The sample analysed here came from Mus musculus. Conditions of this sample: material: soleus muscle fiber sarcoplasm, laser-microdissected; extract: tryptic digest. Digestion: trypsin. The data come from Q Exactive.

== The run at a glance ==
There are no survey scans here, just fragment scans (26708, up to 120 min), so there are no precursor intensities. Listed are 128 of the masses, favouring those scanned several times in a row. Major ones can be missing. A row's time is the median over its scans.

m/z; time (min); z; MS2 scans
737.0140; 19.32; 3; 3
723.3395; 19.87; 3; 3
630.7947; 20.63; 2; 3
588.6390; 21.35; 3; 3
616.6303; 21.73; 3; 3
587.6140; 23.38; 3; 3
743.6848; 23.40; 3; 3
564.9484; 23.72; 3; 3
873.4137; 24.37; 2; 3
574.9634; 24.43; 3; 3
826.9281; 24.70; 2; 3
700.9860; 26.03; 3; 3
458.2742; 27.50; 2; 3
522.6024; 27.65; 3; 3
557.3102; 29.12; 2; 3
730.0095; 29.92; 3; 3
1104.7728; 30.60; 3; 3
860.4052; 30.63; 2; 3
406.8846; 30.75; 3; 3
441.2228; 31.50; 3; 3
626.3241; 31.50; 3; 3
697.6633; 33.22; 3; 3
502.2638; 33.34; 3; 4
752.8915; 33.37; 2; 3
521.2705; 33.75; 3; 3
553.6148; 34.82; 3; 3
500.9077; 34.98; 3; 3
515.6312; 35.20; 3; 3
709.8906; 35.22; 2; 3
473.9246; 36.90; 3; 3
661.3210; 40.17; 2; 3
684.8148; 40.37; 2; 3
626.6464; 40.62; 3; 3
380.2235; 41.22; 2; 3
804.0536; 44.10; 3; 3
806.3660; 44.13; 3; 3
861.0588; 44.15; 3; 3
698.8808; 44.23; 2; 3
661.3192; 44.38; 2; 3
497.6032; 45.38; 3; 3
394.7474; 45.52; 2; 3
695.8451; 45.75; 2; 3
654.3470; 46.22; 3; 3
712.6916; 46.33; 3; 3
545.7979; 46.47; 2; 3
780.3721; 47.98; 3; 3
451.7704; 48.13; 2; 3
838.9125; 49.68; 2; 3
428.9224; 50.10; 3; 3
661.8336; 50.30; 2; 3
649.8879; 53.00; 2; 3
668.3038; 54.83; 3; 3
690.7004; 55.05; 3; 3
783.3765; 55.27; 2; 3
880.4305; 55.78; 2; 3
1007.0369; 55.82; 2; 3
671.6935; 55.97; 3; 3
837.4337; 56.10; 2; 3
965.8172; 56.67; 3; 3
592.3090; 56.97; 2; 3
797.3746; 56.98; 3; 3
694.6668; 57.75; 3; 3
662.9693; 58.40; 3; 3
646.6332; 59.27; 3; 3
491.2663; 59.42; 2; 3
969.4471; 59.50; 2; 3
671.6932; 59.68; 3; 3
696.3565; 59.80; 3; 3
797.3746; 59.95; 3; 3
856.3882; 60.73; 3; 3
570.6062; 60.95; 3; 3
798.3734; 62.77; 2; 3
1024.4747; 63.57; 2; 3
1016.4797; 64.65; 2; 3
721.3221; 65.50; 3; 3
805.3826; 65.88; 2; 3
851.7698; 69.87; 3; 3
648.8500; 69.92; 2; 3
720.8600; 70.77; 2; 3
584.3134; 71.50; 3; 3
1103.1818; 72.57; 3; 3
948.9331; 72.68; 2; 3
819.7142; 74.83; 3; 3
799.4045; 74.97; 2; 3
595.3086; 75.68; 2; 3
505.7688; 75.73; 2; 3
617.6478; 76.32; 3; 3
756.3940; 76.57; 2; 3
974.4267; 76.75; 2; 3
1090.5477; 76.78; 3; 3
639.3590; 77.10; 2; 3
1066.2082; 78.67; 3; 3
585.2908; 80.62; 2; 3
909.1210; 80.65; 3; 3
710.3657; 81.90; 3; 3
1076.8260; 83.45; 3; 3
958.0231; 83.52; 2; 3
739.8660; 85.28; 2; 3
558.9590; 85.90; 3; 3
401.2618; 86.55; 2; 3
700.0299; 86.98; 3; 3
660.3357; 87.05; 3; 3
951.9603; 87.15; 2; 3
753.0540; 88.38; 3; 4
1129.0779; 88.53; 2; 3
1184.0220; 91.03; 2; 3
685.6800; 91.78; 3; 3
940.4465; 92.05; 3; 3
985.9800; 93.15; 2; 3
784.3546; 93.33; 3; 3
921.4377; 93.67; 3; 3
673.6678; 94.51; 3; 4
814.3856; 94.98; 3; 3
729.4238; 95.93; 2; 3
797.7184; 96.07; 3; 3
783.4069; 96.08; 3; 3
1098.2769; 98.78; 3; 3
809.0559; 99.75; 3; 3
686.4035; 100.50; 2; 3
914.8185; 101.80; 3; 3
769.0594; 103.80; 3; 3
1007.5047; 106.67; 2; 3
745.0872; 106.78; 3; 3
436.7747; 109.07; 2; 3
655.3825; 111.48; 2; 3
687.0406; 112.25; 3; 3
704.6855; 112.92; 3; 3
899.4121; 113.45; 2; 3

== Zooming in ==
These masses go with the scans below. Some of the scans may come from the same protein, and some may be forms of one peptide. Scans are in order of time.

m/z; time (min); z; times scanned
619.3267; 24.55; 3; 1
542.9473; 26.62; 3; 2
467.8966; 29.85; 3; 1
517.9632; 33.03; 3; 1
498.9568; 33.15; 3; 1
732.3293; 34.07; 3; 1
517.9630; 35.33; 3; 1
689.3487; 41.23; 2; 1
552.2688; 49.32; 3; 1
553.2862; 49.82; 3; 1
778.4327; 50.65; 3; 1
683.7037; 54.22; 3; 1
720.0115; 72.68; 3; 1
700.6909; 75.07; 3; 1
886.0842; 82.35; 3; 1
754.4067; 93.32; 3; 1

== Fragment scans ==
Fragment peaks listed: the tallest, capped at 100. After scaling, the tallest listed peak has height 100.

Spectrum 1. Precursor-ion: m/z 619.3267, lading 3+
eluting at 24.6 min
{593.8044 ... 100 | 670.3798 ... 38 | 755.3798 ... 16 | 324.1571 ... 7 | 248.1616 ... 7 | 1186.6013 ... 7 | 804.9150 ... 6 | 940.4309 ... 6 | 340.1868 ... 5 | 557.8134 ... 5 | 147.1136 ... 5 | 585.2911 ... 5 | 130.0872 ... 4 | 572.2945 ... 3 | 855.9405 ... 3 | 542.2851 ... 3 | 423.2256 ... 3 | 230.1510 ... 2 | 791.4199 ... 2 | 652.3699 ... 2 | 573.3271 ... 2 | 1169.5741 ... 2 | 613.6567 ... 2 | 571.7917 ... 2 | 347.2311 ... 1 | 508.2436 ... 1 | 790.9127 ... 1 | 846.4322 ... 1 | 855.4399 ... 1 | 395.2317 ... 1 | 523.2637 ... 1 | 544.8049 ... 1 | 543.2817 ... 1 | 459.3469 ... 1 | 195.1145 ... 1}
Candidates, best first:
1) TKYDRPGRPDPPEVTK [90%]
Protein: Titin (Ttn, A2ASS6)
Fragment matches: 130.09: y1-NH3+ | 147.11: y1+ | 195.11: int(PP) | 230.15: b2+ | 248.16: y2+ | 324.16: int(PPE) | 347.23: y3+ | 423.23: int(PPEV) | 508.24: b4+ | 523.26: int(PGRPD) | 573.33: y5+ | 585.29: b10-NH3++ | 593.80: b10++ | 613.66: prec-NH3+++ | 652.37: y6-H2O+ | 670.38: y6+ | 755.38: b13++ | 804.92: b14++ | 846.43: b15-H2O++ | 855.44: b15++ | 1169.57: b10-NH3+ | 1186.60: b10+

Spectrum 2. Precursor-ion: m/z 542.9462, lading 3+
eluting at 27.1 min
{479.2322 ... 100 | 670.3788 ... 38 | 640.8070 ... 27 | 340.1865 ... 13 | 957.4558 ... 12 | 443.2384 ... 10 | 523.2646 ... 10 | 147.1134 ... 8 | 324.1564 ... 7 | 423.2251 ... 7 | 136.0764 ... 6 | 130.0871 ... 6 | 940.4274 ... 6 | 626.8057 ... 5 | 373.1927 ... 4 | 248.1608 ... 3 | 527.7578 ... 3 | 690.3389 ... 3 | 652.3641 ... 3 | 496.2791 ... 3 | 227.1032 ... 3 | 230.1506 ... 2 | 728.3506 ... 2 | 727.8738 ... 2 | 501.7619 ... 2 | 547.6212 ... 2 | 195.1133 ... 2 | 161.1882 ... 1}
Compared with scan 1, this peptide measures about 229.14 Da lighter. Shared peaks include that scan's y1+, y2+ and y6+. Shifted by that mass, divided by the ion's charge: scan 1's b10+ to 957.46 (b8+ here), b10++ to 479.23 (b8++ here), b13++ to 640.81 (b11++ here), b14++ to 690.34 (b12++ here).
Candidates, best first:
1) YDRPGRPDPPEVTK [90%]
Protein: Titin (Ttn, A2ASS6)
Fragment matches: 130.09: y1-NH3+ | 136.08: imm. Y | 147.11: y1+ | 195.11: int(PP) | 227.10: int(PE) | 230.15: y2-H2O+ | 248.16: y2+ | 324.16: int(PPE) | 373.19: b6++ | 423.23: int(PPEV) | 479.23: b8++ | 523.26: int(PGRPD) | 527.76: b9++ | 640.81: b11++ | 652.36: y6-H2O+ | 670.38: y6+ | 690.34: b12++ | 728.35: b6-NH3+ | 940.43: b8-NH3+ | 957.46: b8+

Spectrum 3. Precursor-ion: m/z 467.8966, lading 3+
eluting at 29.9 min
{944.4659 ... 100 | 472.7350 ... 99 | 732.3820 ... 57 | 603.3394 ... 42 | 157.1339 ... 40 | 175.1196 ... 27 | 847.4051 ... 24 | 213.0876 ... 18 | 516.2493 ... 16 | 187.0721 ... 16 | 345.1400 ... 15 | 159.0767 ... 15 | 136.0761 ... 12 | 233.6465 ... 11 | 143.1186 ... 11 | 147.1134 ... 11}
Candidates, best first:
1) IADASPDEGWK[Carbamidomethyl]R [70%]
2) other [30%]
Protein: Titin (Ttn, A2ASS6), if the peptide is right
Fragment matches: 157.13: a2+ | 159.08: int(AS) | 175.12: y1+ | 187.07: int(AD) | 213.09: int(PD) | 345.14: int(ADAS) | 472.74: y7++ | 516.25: y8++ | 603.34: y4+ | 732.38: y5+ | 847.41: y6+ | 944.47: y7+

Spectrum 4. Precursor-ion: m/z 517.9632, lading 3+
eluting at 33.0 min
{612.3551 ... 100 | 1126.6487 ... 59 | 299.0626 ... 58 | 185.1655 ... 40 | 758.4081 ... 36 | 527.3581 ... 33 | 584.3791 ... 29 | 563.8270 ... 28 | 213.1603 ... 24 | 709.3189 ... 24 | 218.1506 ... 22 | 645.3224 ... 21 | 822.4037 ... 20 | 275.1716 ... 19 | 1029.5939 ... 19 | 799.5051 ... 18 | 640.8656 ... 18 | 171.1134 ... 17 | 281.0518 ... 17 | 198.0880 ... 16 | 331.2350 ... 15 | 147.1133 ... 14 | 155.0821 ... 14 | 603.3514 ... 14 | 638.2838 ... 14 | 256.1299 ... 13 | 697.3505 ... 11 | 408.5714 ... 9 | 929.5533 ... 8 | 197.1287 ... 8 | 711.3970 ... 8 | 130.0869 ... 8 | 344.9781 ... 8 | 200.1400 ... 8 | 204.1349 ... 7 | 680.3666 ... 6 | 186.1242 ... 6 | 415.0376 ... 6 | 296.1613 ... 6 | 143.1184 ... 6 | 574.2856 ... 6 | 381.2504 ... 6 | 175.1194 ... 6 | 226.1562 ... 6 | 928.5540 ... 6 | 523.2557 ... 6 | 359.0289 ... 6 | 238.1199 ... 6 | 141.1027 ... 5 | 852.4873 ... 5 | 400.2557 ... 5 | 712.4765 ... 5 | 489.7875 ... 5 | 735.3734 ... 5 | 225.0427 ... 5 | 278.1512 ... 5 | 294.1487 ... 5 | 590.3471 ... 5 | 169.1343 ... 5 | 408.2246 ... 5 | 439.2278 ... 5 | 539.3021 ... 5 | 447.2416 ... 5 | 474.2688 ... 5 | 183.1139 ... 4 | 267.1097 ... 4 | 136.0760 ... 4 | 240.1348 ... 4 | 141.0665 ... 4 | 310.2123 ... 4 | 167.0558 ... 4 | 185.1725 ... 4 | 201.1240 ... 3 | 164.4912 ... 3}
Candidates, best first:
1) IGTGPPTESK[Carbamidomethyl]PVIAK [70%]
2) other [30%]
Protein: Titin (Ttn, A2ASS6), if the peptide is right
Fragment matches: 130.09: y1-NH3+ | 143.12: a2+ | 147.11: y1+ | 155.08: int(GP) | 169.13: int(PV-CO) | 171.11: b2+ | 185.17: int(VI-CO) | 197.13: int(PV) | 200.14: y2-H2O+ | 201.12: y2-NH3+ | 213.16: int(VI) | 218.15: y2+ | 238.12: int(TGP-H2O) | 256.13: int(TGP) | 278.15: int(PPT-H2O) | 296.16: int(PPT) | 310.21: int(PVI) | 331.24: y3+ | 381.25: int(PVIA) | 400.26: y7++ | 408.22: b5-H2O+ | 527.36: y5+ | 563.83: y10++ | 603.35: y11-H2O++ | 612.36: y11++ | 640.87: y12++ | 697.35: int(PPTESK[Carbamidomethyl]) | 712.48: y6+ | 735.37: b8-H2O+ | 799.51: y7+ | 822.40: b9-H2O+ | 928.55: y8+ | 1029.59: y9+ | 1126.65: y10+

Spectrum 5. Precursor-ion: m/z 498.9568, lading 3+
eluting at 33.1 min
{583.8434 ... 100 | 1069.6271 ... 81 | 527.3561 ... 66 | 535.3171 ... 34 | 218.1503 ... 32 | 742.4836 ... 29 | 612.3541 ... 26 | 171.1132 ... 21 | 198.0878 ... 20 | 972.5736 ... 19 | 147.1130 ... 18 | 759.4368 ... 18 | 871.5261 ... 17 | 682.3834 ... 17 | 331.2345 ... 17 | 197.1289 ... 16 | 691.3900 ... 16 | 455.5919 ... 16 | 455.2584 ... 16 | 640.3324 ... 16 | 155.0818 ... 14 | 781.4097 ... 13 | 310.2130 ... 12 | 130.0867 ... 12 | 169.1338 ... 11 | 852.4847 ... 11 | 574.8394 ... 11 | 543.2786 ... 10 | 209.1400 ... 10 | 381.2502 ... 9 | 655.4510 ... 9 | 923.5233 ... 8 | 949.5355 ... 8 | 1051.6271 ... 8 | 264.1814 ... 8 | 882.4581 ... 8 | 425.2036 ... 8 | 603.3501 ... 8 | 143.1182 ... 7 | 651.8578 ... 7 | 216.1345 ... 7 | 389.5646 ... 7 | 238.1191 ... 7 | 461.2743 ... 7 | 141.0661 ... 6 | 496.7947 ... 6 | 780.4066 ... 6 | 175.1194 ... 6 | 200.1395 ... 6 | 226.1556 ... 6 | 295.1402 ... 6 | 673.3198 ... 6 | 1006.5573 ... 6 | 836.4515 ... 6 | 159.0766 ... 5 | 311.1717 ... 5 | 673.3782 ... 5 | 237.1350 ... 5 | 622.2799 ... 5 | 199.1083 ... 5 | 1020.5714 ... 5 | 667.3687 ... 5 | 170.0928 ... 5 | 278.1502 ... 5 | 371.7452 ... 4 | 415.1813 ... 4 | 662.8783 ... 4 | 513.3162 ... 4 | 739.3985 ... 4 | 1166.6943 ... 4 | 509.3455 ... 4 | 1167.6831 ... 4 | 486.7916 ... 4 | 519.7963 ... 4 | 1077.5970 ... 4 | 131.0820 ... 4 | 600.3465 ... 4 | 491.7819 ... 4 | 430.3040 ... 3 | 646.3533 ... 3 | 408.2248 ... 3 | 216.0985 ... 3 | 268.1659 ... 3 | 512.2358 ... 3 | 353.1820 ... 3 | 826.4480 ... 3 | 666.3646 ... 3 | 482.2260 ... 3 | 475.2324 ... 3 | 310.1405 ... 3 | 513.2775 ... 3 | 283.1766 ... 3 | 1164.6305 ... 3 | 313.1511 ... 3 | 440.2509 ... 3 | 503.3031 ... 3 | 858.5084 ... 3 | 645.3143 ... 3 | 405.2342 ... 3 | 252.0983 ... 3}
Candidates, best first:
1) IGTGPPTESKPVIAK [99%]
Protein: Titin (Ttn, A2ASS6)
Fragment matches: 130.09: y1-NH3+ | 131.08: int(GT-CO) | 141.07: int(GT-H2O) | 143.12: a2+ | 147.11: y1+ | 155.08: int(GP) | 159.08: int(GT) | 169.13: int(PV-CO) | 171.11: b2+ | 197.13: int(PV) | 198.09: int(GTG-H2O) | 199.11: int(PT) | 200.14: y2-H2O+ | 216.10: int(GTG) | 216.13: int(SK) | 218.15: y2+ | 226.16: int(KP) | 264.18: y5++ | 310.21: int(PVI) | 311.17: b4-H2O+ | 313.15: int(GTGP) | 331.23: y3+ | 353.18: int(TGPP) | 371.75: y7++ | 381.25: int(PVIA) | 408.22: b5-H2O+ | 415.18: int(PTES) | 425.20: int(PPTE) | 430.30: y4+ | 486.79: y9++ | 512.24: int(PPTES) | 527.36: y5+ | 535.32: y10++ | 543.28: int(PTESK) | 574.84: y11-H2O++ | 583.84: y11++ | 603.35: y12-H2O++ | 612.35: y12++ | 640.33: int(PPTESK) | 655.45: y6+ | 662.88: y13++ | 666.36: b14-NH3++ | 682.38: y14-H2O++ | 691.39: y14++ | 742.48: y7+ | 871.53: y8+ | 972.57: y9+ | 1069.63: y10+ | 1164.63: b12+

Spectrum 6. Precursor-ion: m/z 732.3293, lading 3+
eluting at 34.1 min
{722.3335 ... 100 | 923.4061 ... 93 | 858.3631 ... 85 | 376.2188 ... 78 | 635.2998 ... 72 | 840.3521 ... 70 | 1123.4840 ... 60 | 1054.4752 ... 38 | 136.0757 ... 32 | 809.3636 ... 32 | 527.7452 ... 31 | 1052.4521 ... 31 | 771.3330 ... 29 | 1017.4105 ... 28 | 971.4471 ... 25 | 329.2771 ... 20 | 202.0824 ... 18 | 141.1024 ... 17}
Candidates, best first:
1) [Carbamidomethyl]-KDSGYYSLTAENSSGSDTQK [65%]
2) other [35%]
Protein: Titin (Ttn, A2ASS6), if the peptide is right
Fragment matches: 136.08: imm. Y | 202.08: int(NS) | 376.22: y3+ | 527.75: b9-H2O++ | 635.30: y6+ | 722.33: y7+ | 771.33: b6+ | 809.36: y8+ | 840.35: b7-H2O+ | 858.36: b7+ | 923.41: y9+ | 971.45: b8+ | 1052.45: y10+ | 1054.48: b9-H2O+ | 1123.48: y11+

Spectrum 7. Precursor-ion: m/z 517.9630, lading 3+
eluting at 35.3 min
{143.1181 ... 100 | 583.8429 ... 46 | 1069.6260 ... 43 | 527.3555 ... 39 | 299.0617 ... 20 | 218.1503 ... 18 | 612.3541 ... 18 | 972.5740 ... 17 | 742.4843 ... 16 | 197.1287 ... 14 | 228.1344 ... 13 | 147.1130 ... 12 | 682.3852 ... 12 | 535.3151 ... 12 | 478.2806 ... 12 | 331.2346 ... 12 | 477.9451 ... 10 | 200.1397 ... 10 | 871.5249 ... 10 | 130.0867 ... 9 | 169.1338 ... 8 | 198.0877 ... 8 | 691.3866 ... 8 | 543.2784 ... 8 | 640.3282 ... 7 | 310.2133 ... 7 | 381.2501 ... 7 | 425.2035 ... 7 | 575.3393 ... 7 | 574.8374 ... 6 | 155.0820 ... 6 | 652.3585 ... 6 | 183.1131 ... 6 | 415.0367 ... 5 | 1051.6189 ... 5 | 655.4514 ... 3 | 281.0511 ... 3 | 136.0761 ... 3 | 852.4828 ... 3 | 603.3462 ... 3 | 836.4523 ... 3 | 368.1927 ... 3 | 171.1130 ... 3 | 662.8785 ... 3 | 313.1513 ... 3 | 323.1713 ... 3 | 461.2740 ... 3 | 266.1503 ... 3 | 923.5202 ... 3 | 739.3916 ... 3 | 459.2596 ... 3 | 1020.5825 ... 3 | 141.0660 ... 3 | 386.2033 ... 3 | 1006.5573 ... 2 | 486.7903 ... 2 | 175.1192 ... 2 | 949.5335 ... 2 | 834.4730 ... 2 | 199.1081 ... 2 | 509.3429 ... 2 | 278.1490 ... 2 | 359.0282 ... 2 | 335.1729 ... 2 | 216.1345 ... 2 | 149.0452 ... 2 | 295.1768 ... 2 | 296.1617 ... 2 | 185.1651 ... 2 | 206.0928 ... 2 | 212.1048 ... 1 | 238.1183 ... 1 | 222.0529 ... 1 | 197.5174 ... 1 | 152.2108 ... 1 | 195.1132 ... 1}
Relative to scan 5, the neutral mass is about 57.02 Da heavier. The peaks in common include scan 5's y9+, y9++, y10+, y10++, y11++, y12++, y13++ and y14++. Moved by the same mass: scan 5's b2+ to 228.13.
Candidates, best first:
1) [Carbamidomethyl]-IGTGPPTESKPVIAK [90%]
Protein: Titin (Ttn, A2ASS6)
Fragment matches: 130.09: y1-NH3+ | 143.12: a1+ | 147.11: y1+ | 155.08: int(GP) | 169.13: int(PV-CO) | 171.11: b1+ | 195.11: int(PP) | 197.13: int(PV) | 199.11: int(PT) | 200.14: a2+ | 216.13: int(SK) | 218.15: y2+ | 228.13: b2+ | 278.15: int(PPT-H2O) | 296.16: int(PPT) | 310.21: int(PVI) | 313.15: int(GTGP) | 331.23: y3+ | 368.19: b4-H2O+ | 381.25: int(PVIA) | 386.20: b4+ | 425.20: int(PPTE) | 478.28: y9-NH3++ | 486.79: y9++ | 527.36: y5+ | 535.32: y10++ | 543.28: int(PTESK) | 574.84: y11-H2O++ | 575.34: y11-H2O++ isotope | 583.84: y11++ | 603.35: y12-H2O++ | 612.35: y12++ | 640.33: int(PPTESK) | 655.45: y6+ | 662.88: y13++ | 682.39: y14-H2O++ | 691.39: y14++ | 742.48: y7+ | 871.52: y8+ | 972.57: y9+ | 1051.62: y10-H2O+ | 1069.63: y10+

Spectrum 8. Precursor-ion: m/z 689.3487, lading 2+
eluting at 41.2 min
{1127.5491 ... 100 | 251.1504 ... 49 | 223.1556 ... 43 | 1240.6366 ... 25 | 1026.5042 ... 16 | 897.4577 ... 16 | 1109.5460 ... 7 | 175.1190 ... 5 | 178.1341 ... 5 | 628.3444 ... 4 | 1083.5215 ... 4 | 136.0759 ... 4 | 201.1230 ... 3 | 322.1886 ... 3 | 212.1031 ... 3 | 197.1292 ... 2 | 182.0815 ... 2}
Candidates, best first:
1) HLTEGNQYLFR [99%]
Protein: Titin (Ttn, A2ASS6)
Fragment matches: 136.08: imm. Y | 175.12: y1+ | 223.16: a2+ | 251.15: b2+ | 322.19: y2+ | 897.46: y7+ | 1026.50: y8+ | 1109.55: y9-H2O+ | 1127.55: y9+ | 1240.64: y10+

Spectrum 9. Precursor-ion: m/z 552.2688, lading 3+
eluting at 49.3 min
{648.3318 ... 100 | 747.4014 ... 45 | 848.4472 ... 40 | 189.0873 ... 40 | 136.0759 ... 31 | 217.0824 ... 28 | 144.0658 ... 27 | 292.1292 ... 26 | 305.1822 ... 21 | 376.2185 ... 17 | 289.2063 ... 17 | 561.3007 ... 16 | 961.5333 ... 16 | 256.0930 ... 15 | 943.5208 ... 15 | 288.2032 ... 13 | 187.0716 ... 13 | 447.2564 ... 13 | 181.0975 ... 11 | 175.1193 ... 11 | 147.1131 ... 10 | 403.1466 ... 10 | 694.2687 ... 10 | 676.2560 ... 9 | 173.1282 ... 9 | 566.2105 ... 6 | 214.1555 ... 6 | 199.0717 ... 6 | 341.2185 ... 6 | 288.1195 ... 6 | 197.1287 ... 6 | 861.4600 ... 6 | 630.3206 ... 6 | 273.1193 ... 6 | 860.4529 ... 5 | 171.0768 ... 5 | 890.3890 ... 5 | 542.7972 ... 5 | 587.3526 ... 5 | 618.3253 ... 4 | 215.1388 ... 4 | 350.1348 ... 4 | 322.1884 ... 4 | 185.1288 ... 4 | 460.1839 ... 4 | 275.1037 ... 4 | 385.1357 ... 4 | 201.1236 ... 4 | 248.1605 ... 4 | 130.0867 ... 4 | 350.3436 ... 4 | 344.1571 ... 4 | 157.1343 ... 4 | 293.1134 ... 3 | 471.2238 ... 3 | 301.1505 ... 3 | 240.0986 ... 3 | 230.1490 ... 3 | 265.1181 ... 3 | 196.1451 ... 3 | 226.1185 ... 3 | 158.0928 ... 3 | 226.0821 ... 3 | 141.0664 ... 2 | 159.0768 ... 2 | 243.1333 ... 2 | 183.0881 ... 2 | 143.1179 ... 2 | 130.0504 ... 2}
Candidates, best first:
1) DTGEYQLTVSNAAGTK [99%]
Protein: Titin (Ttn, A2ASS6)
Fragment matches: 130.09: y1-NH3+ | 136.08: imm. Y | 141.07: int(TG-H2O) | 147.11: y1+ | 159.08: int(TG) | 173.13: int(TV-CO) | 187.07: int(GE) | 189.09: a2+ | 197.13: int(LT-H2O) | 199.07: b2-H2O+ | 201.12: int(TV) | 215.14: int(LT) | 217.08: b2+ | 230.15: y2-H2O+ | 248.16: y2+ | 256.09: b3-H2O+ | 265.12: int(EY-CO) | 273.12: int(SNA) | 275.10: int(EY-H2O) | 288.12: int(TGE) | 292.13: int(YQ) | 293.11: int(EY) | 301.15: int(VSN) | 305.18: y3+ | 344.16: int(SNAA) | 350.13: int(GEY) | 376.22: y4+ | 385.14: b4-H2O+ | 403.15: b4+ | 447.26: y5+ | 561.30: y6+ | 566.21: b5+ | 630.32: y7-H2O+ | 648.33: y7+ | 676.26: b6-H2O+ | 694.27: b6+ | 747.40: y8+ | 848.45: y9+ | 890.39: b8-H2O+ | 943.52: y10-H2O+ | 961.53: y10+

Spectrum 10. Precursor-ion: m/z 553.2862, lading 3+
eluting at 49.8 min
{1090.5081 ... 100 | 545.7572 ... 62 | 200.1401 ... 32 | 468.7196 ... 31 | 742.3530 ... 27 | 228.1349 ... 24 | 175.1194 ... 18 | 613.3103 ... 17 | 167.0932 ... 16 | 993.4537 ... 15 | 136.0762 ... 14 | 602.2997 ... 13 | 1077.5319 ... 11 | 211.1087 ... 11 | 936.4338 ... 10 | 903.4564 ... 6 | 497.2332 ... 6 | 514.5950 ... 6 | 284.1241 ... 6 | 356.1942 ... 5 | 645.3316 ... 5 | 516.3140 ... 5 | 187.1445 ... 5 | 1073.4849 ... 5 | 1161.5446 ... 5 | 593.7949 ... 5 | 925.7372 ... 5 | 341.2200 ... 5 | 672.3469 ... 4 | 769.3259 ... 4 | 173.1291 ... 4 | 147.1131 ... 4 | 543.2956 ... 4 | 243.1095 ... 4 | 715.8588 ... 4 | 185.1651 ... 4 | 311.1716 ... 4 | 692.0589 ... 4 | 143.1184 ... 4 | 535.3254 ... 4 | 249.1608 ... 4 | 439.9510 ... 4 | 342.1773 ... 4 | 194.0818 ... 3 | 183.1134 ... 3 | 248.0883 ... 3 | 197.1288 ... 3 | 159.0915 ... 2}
Candidates, best first:
1) VQNLLPGH[Carbamidomethyl]EYQFR [75%]
2) other [25%]
Protein: Titin (Ttn, A2ASS6), if the peptide is right
Fragment matches: 136.08: imm. Y | 175.12: y1+ | 200.14: a2+ | 211.11: b2-NH3+ | 228.13: b2+ | 243.11: int(QN) | 341.22: int(NLL) | 342.18: b3+ | 356.19: int(QNL) | 468.72: y6++ | 497.23: y7++ | 545.76: y8++ | 602.30: y9++ | 613.31: y4+ | 715.86: y11++ | 742.35: y5+ | 769.33: int(PGH[Carbamidomethyl]EYQ) | 936.43: y6+ | 993.45: y7+ | 1073.48: y8-NH3+ | 1090.51: y8+

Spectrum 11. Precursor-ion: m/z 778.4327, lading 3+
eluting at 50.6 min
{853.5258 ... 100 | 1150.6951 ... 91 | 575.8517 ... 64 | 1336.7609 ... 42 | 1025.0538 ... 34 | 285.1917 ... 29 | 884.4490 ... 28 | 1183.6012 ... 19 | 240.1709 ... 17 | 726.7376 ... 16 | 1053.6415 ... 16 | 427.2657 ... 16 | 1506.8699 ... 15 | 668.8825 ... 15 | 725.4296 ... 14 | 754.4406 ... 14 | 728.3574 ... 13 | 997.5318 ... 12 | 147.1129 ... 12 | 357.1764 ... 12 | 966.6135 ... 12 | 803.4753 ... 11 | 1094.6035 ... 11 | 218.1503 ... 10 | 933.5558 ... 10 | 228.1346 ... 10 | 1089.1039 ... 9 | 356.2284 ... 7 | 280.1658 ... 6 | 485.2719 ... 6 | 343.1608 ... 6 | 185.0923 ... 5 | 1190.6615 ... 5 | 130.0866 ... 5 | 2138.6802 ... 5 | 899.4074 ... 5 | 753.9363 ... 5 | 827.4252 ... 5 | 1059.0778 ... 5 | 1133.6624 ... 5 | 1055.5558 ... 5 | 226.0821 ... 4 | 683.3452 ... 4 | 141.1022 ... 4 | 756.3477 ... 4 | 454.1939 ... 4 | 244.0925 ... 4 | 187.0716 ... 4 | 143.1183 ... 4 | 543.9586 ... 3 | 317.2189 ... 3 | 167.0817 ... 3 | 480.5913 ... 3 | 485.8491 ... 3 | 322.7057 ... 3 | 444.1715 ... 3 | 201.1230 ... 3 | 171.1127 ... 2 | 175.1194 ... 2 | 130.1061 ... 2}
Candidates, best first:
1) [Carbamidomethyl]-VKAENEVGIGEPSLPSRPVVAK [85%]
2) other [15%]
Protein: Titin (Ttn, A2ASS6)
Fragment matches: 130.09: y1-NH3+ | 143.12: int(GI-CO) | 147.11: y1+ | 167.08: int(PS-H2O) | 171.11: int(GI) | 185.09: int(PS) | 187.07: int(GE) | 201.12: y2-NH3+ | 218.15: y2+ | 226.08: int(EN-H2O) | 228.13: int(GIG) | 244.09: int(EN) | 285.19: b2+ | 317.22: y3+ | 343.16: int(NEV) | 356.23: b3+ | 357.18: int(GIGE) | 427.27: y8++ | 444.17: int(AENE) | 485.27: b4+ | 575.85: y11++ | 668.88: y13++ | 725.43: y14++ | 728.36: b6+ | 753.94: y15++ | 803.48: y16++ | 827.43: b7+ | 853.53: y8+ | 884.45: b8+ | 966.61: y9+ | 997.53: b9+ | 1025.05: y20++ | 1053.64: y10+ | 1089.10: y21++ | 1133.66: y11-NH3+ | 1150.70: y11+ | 1183.60: b11+ | 1336.76: y13+ | 1506.87: y15+

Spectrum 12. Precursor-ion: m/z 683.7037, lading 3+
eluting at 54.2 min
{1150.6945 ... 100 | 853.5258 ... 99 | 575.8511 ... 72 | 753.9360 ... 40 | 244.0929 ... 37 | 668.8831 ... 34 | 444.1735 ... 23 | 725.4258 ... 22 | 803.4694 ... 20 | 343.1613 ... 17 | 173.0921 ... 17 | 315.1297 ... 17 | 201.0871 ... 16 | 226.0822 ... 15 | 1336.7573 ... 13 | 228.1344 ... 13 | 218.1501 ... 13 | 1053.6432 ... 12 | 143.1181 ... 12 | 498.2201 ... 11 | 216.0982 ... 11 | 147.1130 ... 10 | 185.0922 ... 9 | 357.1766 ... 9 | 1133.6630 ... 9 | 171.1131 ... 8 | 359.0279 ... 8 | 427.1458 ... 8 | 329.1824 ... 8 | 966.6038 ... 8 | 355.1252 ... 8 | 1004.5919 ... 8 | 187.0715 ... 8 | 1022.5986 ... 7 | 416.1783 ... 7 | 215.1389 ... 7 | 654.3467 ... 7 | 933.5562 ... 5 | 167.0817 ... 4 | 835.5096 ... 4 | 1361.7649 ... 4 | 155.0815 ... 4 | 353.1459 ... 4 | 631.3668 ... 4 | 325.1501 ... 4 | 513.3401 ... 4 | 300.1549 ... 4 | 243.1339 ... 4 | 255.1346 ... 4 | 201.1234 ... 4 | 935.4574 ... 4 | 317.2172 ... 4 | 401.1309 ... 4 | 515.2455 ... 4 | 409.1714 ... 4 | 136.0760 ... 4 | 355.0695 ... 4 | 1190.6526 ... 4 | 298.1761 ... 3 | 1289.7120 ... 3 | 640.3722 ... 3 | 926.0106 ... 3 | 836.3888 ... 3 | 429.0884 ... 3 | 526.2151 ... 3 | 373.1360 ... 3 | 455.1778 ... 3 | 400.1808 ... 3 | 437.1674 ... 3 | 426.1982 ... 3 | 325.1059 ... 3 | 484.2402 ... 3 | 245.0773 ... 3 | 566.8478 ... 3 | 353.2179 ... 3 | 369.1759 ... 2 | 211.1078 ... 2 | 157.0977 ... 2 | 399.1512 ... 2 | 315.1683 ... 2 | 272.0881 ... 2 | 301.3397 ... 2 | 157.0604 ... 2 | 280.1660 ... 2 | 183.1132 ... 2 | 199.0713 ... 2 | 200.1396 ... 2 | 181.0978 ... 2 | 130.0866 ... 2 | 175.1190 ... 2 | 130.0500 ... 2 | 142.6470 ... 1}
Compared with scan 11, this peptide measures about 284.19 Da lighter. Recurring here: scan 11's y10+, y11+, y11++, y13+, y13++, y14++, y15++ and y16++. Moved by the same mass: scan 11's b4+ to 201.09 (b2+ here), b6+ to 444.17 (b4+ here).
Candidates, best first:
1) AENEVGIGEPSLPSRPVVAK [99%]
Protein: Titin (Ttn, A2ASS6)
Fragment matches: 130.09: y1-NH3+ | 143.12: int(GI-CO) | 147.11: y1+ | 157.10: int(VG) | 167.08: int(PS-H2O) | 171.11: int(GI) | 173.09: a2+ | 185.09: int(PS) | 187.07: int(GE) | 200.14: y2-H2O+ | 201.09: b2+ | 201.12: y2-NH3+ | 216.10: int(EN-CO) | 218.15: y2+ | 226.08: int(EN-H2O) | 228.13: int(GIG) | 244.09: int(EN) | 280.17: int(PSL-H2O) | 298.18: int(PSL) | 300.15: int(IGE) | 315.13: b3+ | 317.22: y3+ | 325.15: int(NEV-H2O) | 343.16: int(NEV) | 355.13: int(ENE-H2O) | 357.18: int(GIGE) | 373.14: int(ENE) | 400.18: int(NEVG) | 416.18: a4+ | 427.15: b4-NH3+ | 444.17: b4+ | 513.34: y5+ | 526.22: b5-NH3+ | 566.85: y11-H2O++ | 575.85: y11++ | 631.37: y12-H2O++ | 640.37: y12++ | 668.88: y13++ | 725.43: y14++ | 753.94: y15++ | 803.47: y16++ | 835.51: y8-H2O+ | 853.53: y8+ | 966.60: y9+ | 1053.64: y10+ | 1133.66: y11-NH3+ | 1150.69: y11+ | 1336.76: y13+

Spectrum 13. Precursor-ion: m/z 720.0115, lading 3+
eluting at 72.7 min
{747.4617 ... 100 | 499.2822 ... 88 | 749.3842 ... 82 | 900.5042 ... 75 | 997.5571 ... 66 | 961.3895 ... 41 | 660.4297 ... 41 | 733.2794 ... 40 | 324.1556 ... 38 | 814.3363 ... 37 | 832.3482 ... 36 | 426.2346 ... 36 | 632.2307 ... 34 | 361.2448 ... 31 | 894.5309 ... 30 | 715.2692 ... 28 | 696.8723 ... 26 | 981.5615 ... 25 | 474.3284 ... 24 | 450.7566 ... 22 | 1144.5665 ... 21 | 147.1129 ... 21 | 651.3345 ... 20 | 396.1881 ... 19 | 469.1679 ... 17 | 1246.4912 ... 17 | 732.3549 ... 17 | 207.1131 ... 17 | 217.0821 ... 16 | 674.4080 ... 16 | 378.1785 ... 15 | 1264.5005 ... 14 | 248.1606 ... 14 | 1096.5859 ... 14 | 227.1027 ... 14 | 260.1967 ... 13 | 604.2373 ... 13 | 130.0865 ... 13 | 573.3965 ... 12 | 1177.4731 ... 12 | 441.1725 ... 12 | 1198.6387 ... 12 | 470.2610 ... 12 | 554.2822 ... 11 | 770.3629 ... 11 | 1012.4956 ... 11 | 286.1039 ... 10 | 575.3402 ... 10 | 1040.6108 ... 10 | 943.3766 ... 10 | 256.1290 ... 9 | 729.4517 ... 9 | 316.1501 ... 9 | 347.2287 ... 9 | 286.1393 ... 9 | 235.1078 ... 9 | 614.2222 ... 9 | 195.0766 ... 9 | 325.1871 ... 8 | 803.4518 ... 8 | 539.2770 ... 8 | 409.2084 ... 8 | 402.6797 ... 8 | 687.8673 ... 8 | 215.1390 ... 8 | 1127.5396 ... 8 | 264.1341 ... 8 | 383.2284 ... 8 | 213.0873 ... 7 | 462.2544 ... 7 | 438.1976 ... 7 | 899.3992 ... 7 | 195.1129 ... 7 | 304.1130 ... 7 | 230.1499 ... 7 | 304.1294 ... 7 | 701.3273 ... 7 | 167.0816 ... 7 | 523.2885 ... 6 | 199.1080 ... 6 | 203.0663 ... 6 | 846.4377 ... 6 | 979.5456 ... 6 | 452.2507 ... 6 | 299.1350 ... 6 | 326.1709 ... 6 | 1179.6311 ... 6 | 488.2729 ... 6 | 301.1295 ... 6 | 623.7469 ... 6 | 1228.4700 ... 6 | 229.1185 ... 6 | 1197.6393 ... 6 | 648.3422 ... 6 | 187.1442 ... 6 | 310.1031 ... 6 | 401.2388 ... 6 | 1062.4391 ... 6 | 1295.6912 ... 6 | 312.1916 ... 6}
Candidates, best first:
1) TDDHYTVETDSFSSVLTIK [99%]
Protein: Titin (Ttn, A2ASS6)
Fragment matches: 130.09: y1-NH3+ | 147.11: y1+ | 187.14: int(LT-CO) | 203.07: int(DS) | 207.11: int(SF-CO) | 215.14: int(LT) | 217.08: b2+ | 229.12: int(VE) | 235.11: int(SF) | 260.20: y2+ | 301.13: int(HY) | 304.11: a3+ | 361.24: y3+ | 401.24: int(SVLT) | 441.17: a4+ | 469.17: b4+ | 474.33: y4+ | 573.40: y5+ | 604.24: a5+ | 614.22: b5-H2O+ | 623.75: b11-H2O++ | 632.23: b5+ | 660.43: y6+ | 715.27: b6-H2O+ | 729.45: y7-H2O+ | 733.28: b6+ | 747.46: y7+ | 814.34: b7-H2O+ | 832.35: b7+ | 894.53: y8+ | 899.40: b16++ | 943.38: b8-H2O+ | 961.39: b8+ | 981.56: y9+ | 1062.44: b9+ | 1096.59: y10+ | 1177.47: b10+ | 1179.63: y11-H2O+ | 1197.64: y11+ | 1246.49: b11-H2O+ | 1264.50: b11+

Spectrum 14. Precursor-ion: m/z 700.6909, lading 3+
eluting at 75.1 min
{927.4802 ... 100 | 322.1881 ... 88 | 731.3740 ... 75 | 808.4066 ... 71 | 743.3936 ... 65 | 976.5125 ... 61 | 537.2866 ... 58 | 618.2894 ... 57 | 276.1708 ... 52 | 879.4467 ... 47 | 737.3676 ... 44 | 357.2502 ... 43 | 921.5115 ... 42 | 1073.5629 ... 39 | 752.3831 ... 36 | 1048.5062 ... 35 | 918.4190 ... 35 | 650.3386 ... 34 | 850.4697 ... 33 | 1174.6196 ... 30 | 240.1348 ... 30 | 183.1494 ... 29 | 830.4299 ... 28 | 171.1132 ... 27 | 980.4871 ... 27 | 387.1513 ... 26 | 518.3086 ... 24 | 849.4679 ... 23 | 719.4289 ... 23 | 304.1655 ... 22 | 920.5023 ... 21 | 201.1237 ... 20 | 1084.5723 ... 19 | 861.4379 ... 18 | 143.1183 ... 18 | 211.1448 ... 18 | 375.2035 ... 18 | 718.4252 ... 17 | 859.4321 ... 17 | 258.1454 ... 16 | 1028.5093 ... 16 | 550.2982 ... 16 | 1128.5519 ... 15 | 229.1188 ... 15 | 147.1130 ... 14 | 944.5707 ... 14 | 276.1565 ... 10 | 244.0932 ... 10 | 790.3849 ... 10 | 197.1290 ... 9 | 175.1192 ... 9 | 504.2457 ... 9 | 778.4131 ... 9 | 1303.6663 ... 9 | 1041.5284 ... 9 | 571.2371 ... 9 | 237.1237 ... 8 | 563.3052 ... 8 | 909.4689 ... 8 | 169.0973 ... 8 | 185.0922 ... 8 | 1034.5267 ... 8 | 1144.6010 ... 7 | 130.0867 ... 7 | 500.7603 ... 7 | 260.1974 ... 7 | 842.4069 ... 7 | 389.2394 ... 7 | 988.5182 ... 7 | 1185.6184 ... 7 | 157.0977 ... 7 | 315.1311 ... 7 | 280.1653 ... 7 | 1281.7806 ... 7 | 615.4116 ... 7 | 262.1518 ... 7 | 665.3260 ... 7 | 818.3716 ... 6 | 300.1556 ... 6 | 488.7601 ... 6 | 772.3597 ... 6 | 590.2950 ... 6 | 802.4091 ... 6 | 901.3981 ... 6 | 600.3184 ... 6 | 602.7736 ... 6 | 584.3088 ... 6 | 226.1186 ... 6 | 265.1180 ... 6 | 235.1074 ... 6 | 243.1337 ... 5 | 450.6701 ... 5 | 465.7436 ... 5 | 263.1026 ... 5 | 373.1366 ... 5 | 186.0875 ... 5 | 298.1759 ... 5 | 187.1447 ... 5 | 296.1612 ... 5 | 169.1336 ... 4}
Candidates, best first:
1) [Carbamidomethyl]-VFAENLAGLSNPSPSSDPIK [85%]
2) other [15%]
Protein: Titin (Ttn, A2ASS6)
Fragment matches: 130.09: y1-NH3+ | 147.11: y1+ | 157.10: b1+ | 240.13: int(GLS-H2O) | 258.15: int(GLS) | 260.20: y2+ | 276.17: a2+ | 304.17: b2+ | 315.13: int(AEN) | 357.25: y3+ | 375.20: b3+ | 387.15: int(PSSD) | 504.25: b4+ | 571.24: int(PSPSSD) | 590.30: a5+ | 618.29: b5+ | 731.37: b6+ | 743.39: y7+ | 802.41: b7+ | 830.43: y8+ | 842.41: b8-NH3+ | 859.43: b8+ | 909.47: y9-H2O+ | 927.48: y9+ | 1041.53: y10+ | 1128.55: y11+

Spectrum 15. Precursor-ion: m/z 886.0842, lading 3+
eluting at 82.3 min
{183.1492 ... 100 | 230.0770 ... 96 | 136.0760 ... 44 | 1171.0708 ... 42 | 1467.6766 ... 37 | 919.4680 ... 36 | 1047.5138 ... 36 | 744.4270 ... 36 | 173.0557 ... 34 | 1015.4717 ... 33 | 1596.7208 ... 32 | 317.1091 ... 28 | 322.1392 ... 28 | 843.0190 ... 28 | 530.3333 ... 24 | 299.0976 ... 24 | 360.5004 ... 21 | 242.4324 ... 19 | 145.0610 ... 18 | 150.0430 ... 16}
Candidates, best first:
1) DGGSPITGYLVEYQEEGDK[Carbamidomethyl]DWIK [10%]
2) DGGSPITGYLVEYQEE[Carbamidomethyl]GDKDWIK [10%]
3) DGGSPITGYLVEYQEEGD[Carbamidomethyl]KDWIK [5%]
4) DGGSPITGYLVEYQEEGDKD[Carbamidomethyl]WIK [5%]
5) other [70%]
Positional isomers that this scan does not fully resolve.
Protein: Titin (Ttn, A2ASS6), if the peptide is right
Fragment matches (top candidate): 136.08: imm. Y | 145.06: a2+ | 173.06: b2+ | 230.08: b3+ | 299.10: b4-H2O+ | 317.11: b4+ | 322.14: int(TGY) | 1047.51: y8+ | 1467.68: y11+ | 1596.72: y12+

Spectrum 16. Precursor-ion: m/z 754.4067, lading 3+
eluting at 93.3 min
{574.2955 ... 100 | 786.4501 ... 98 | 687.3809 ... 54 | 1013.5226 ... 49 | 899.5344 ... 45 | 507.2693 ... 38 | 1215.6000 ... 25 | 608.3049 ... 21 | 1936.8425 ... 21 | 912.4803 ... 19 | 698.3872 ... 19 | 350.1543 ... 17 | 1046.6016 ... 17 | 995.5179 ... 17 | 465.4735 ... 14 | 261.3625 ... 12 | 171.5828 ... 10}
Candidates, best first:
1) [Carbamidomethyl]-KGQVDLVDTMAFLVIPNSTR [25%]
2) K[Carbamidomethyl]GQVDLVDTMAFLVIPNSTR [5%]
3) other [70%]
Positional isomers that this scan does not fully resolve.
Protein: Titin (Ttn, A2ASS6), if the peptide is right
Fragment matches (top candidate): 350.15: int(MAF) | 507.27: b9++ | 574.30: y5+ | 608.30: b11++ | 687.38: y6+ | 698.39: b6+ | 786.45: y7+ | 899.53: y8+ | 912.48: b8+ | 995.52: b9-H2O+ | 1013.52: b9+ | 1046.60: y9+ | 1215.60: b11+

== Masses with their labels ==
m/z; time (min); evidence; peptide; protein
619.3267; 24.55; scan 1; TKYDRPGRPDPPEVTK; Ttn
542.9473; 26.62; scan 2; YDRPGRPDPPEVTK; Ttn
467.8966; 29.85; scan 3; IADASPDEGWK[Carbamidomethyl]R (uncertain); Ttn, if the peptide is right
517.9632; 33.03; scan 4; IGTGPPTESK[Carbamidomethyl]PVIAK (uncertain); Ttn, if the peptide is right
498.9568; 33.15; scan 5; IGTGPPTESKPVIAK; Ttn
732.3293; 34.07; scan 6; [Carbamidomethyl]-KDSGYYSLTAENSSGSDTQK (uncertain); Ttn, if the peptide is right
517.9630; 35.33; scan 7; [Carbamidomethyl]-IGTGPPTESKPVIAK; Ttn
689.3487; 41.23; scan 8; HLTEGNQYLFR; Ttn
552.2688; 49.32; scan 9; DTGEYQLTVSNAAGTK; Ttn
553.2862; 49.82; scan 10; VQNLLPGH[Carbamidomethyl]EYQFR (uncertain); Ttn, if the peptide is right
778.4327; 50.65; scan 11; [Carbamidomethyl]-VKAENEVGIGEPSLPSRPVVAK; Ttn
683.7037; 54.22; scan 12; AENEVGIGEPSLPSRPVVAK; Ttn
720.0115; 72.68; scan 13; TDDHYTVETDSFSSVLTIK; Ttn
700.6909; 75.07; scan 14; [Carbamidomethyl]-VFAENLAGLSNPSPSSDPIK; Ttn
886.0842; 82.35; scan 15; DGGSPITGYLVEYQEEGDK[Carbamidomethyl]DWIK (only a guess); Ttn, if the peptide is right
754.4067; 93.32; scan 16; [Carbamidomethyl]-KGQVDLVDTMAFLVIPNSTR (only a guess); Ttn, if the peptide is right

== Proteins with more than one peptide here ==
- Scans 1, 2, 5, 7, 8, 9, 11, 12, 13 and 14: 9 peptides of Titin (Ttn, A2ASS6). These scans cover residues 19161-19171, 19342-19360, 19366-19381, 19566-19585, 20165-20195 and 20259-20280 of its 35213 residues. Scans 3, 4, 6, 10, 15 and 16 may belong here too.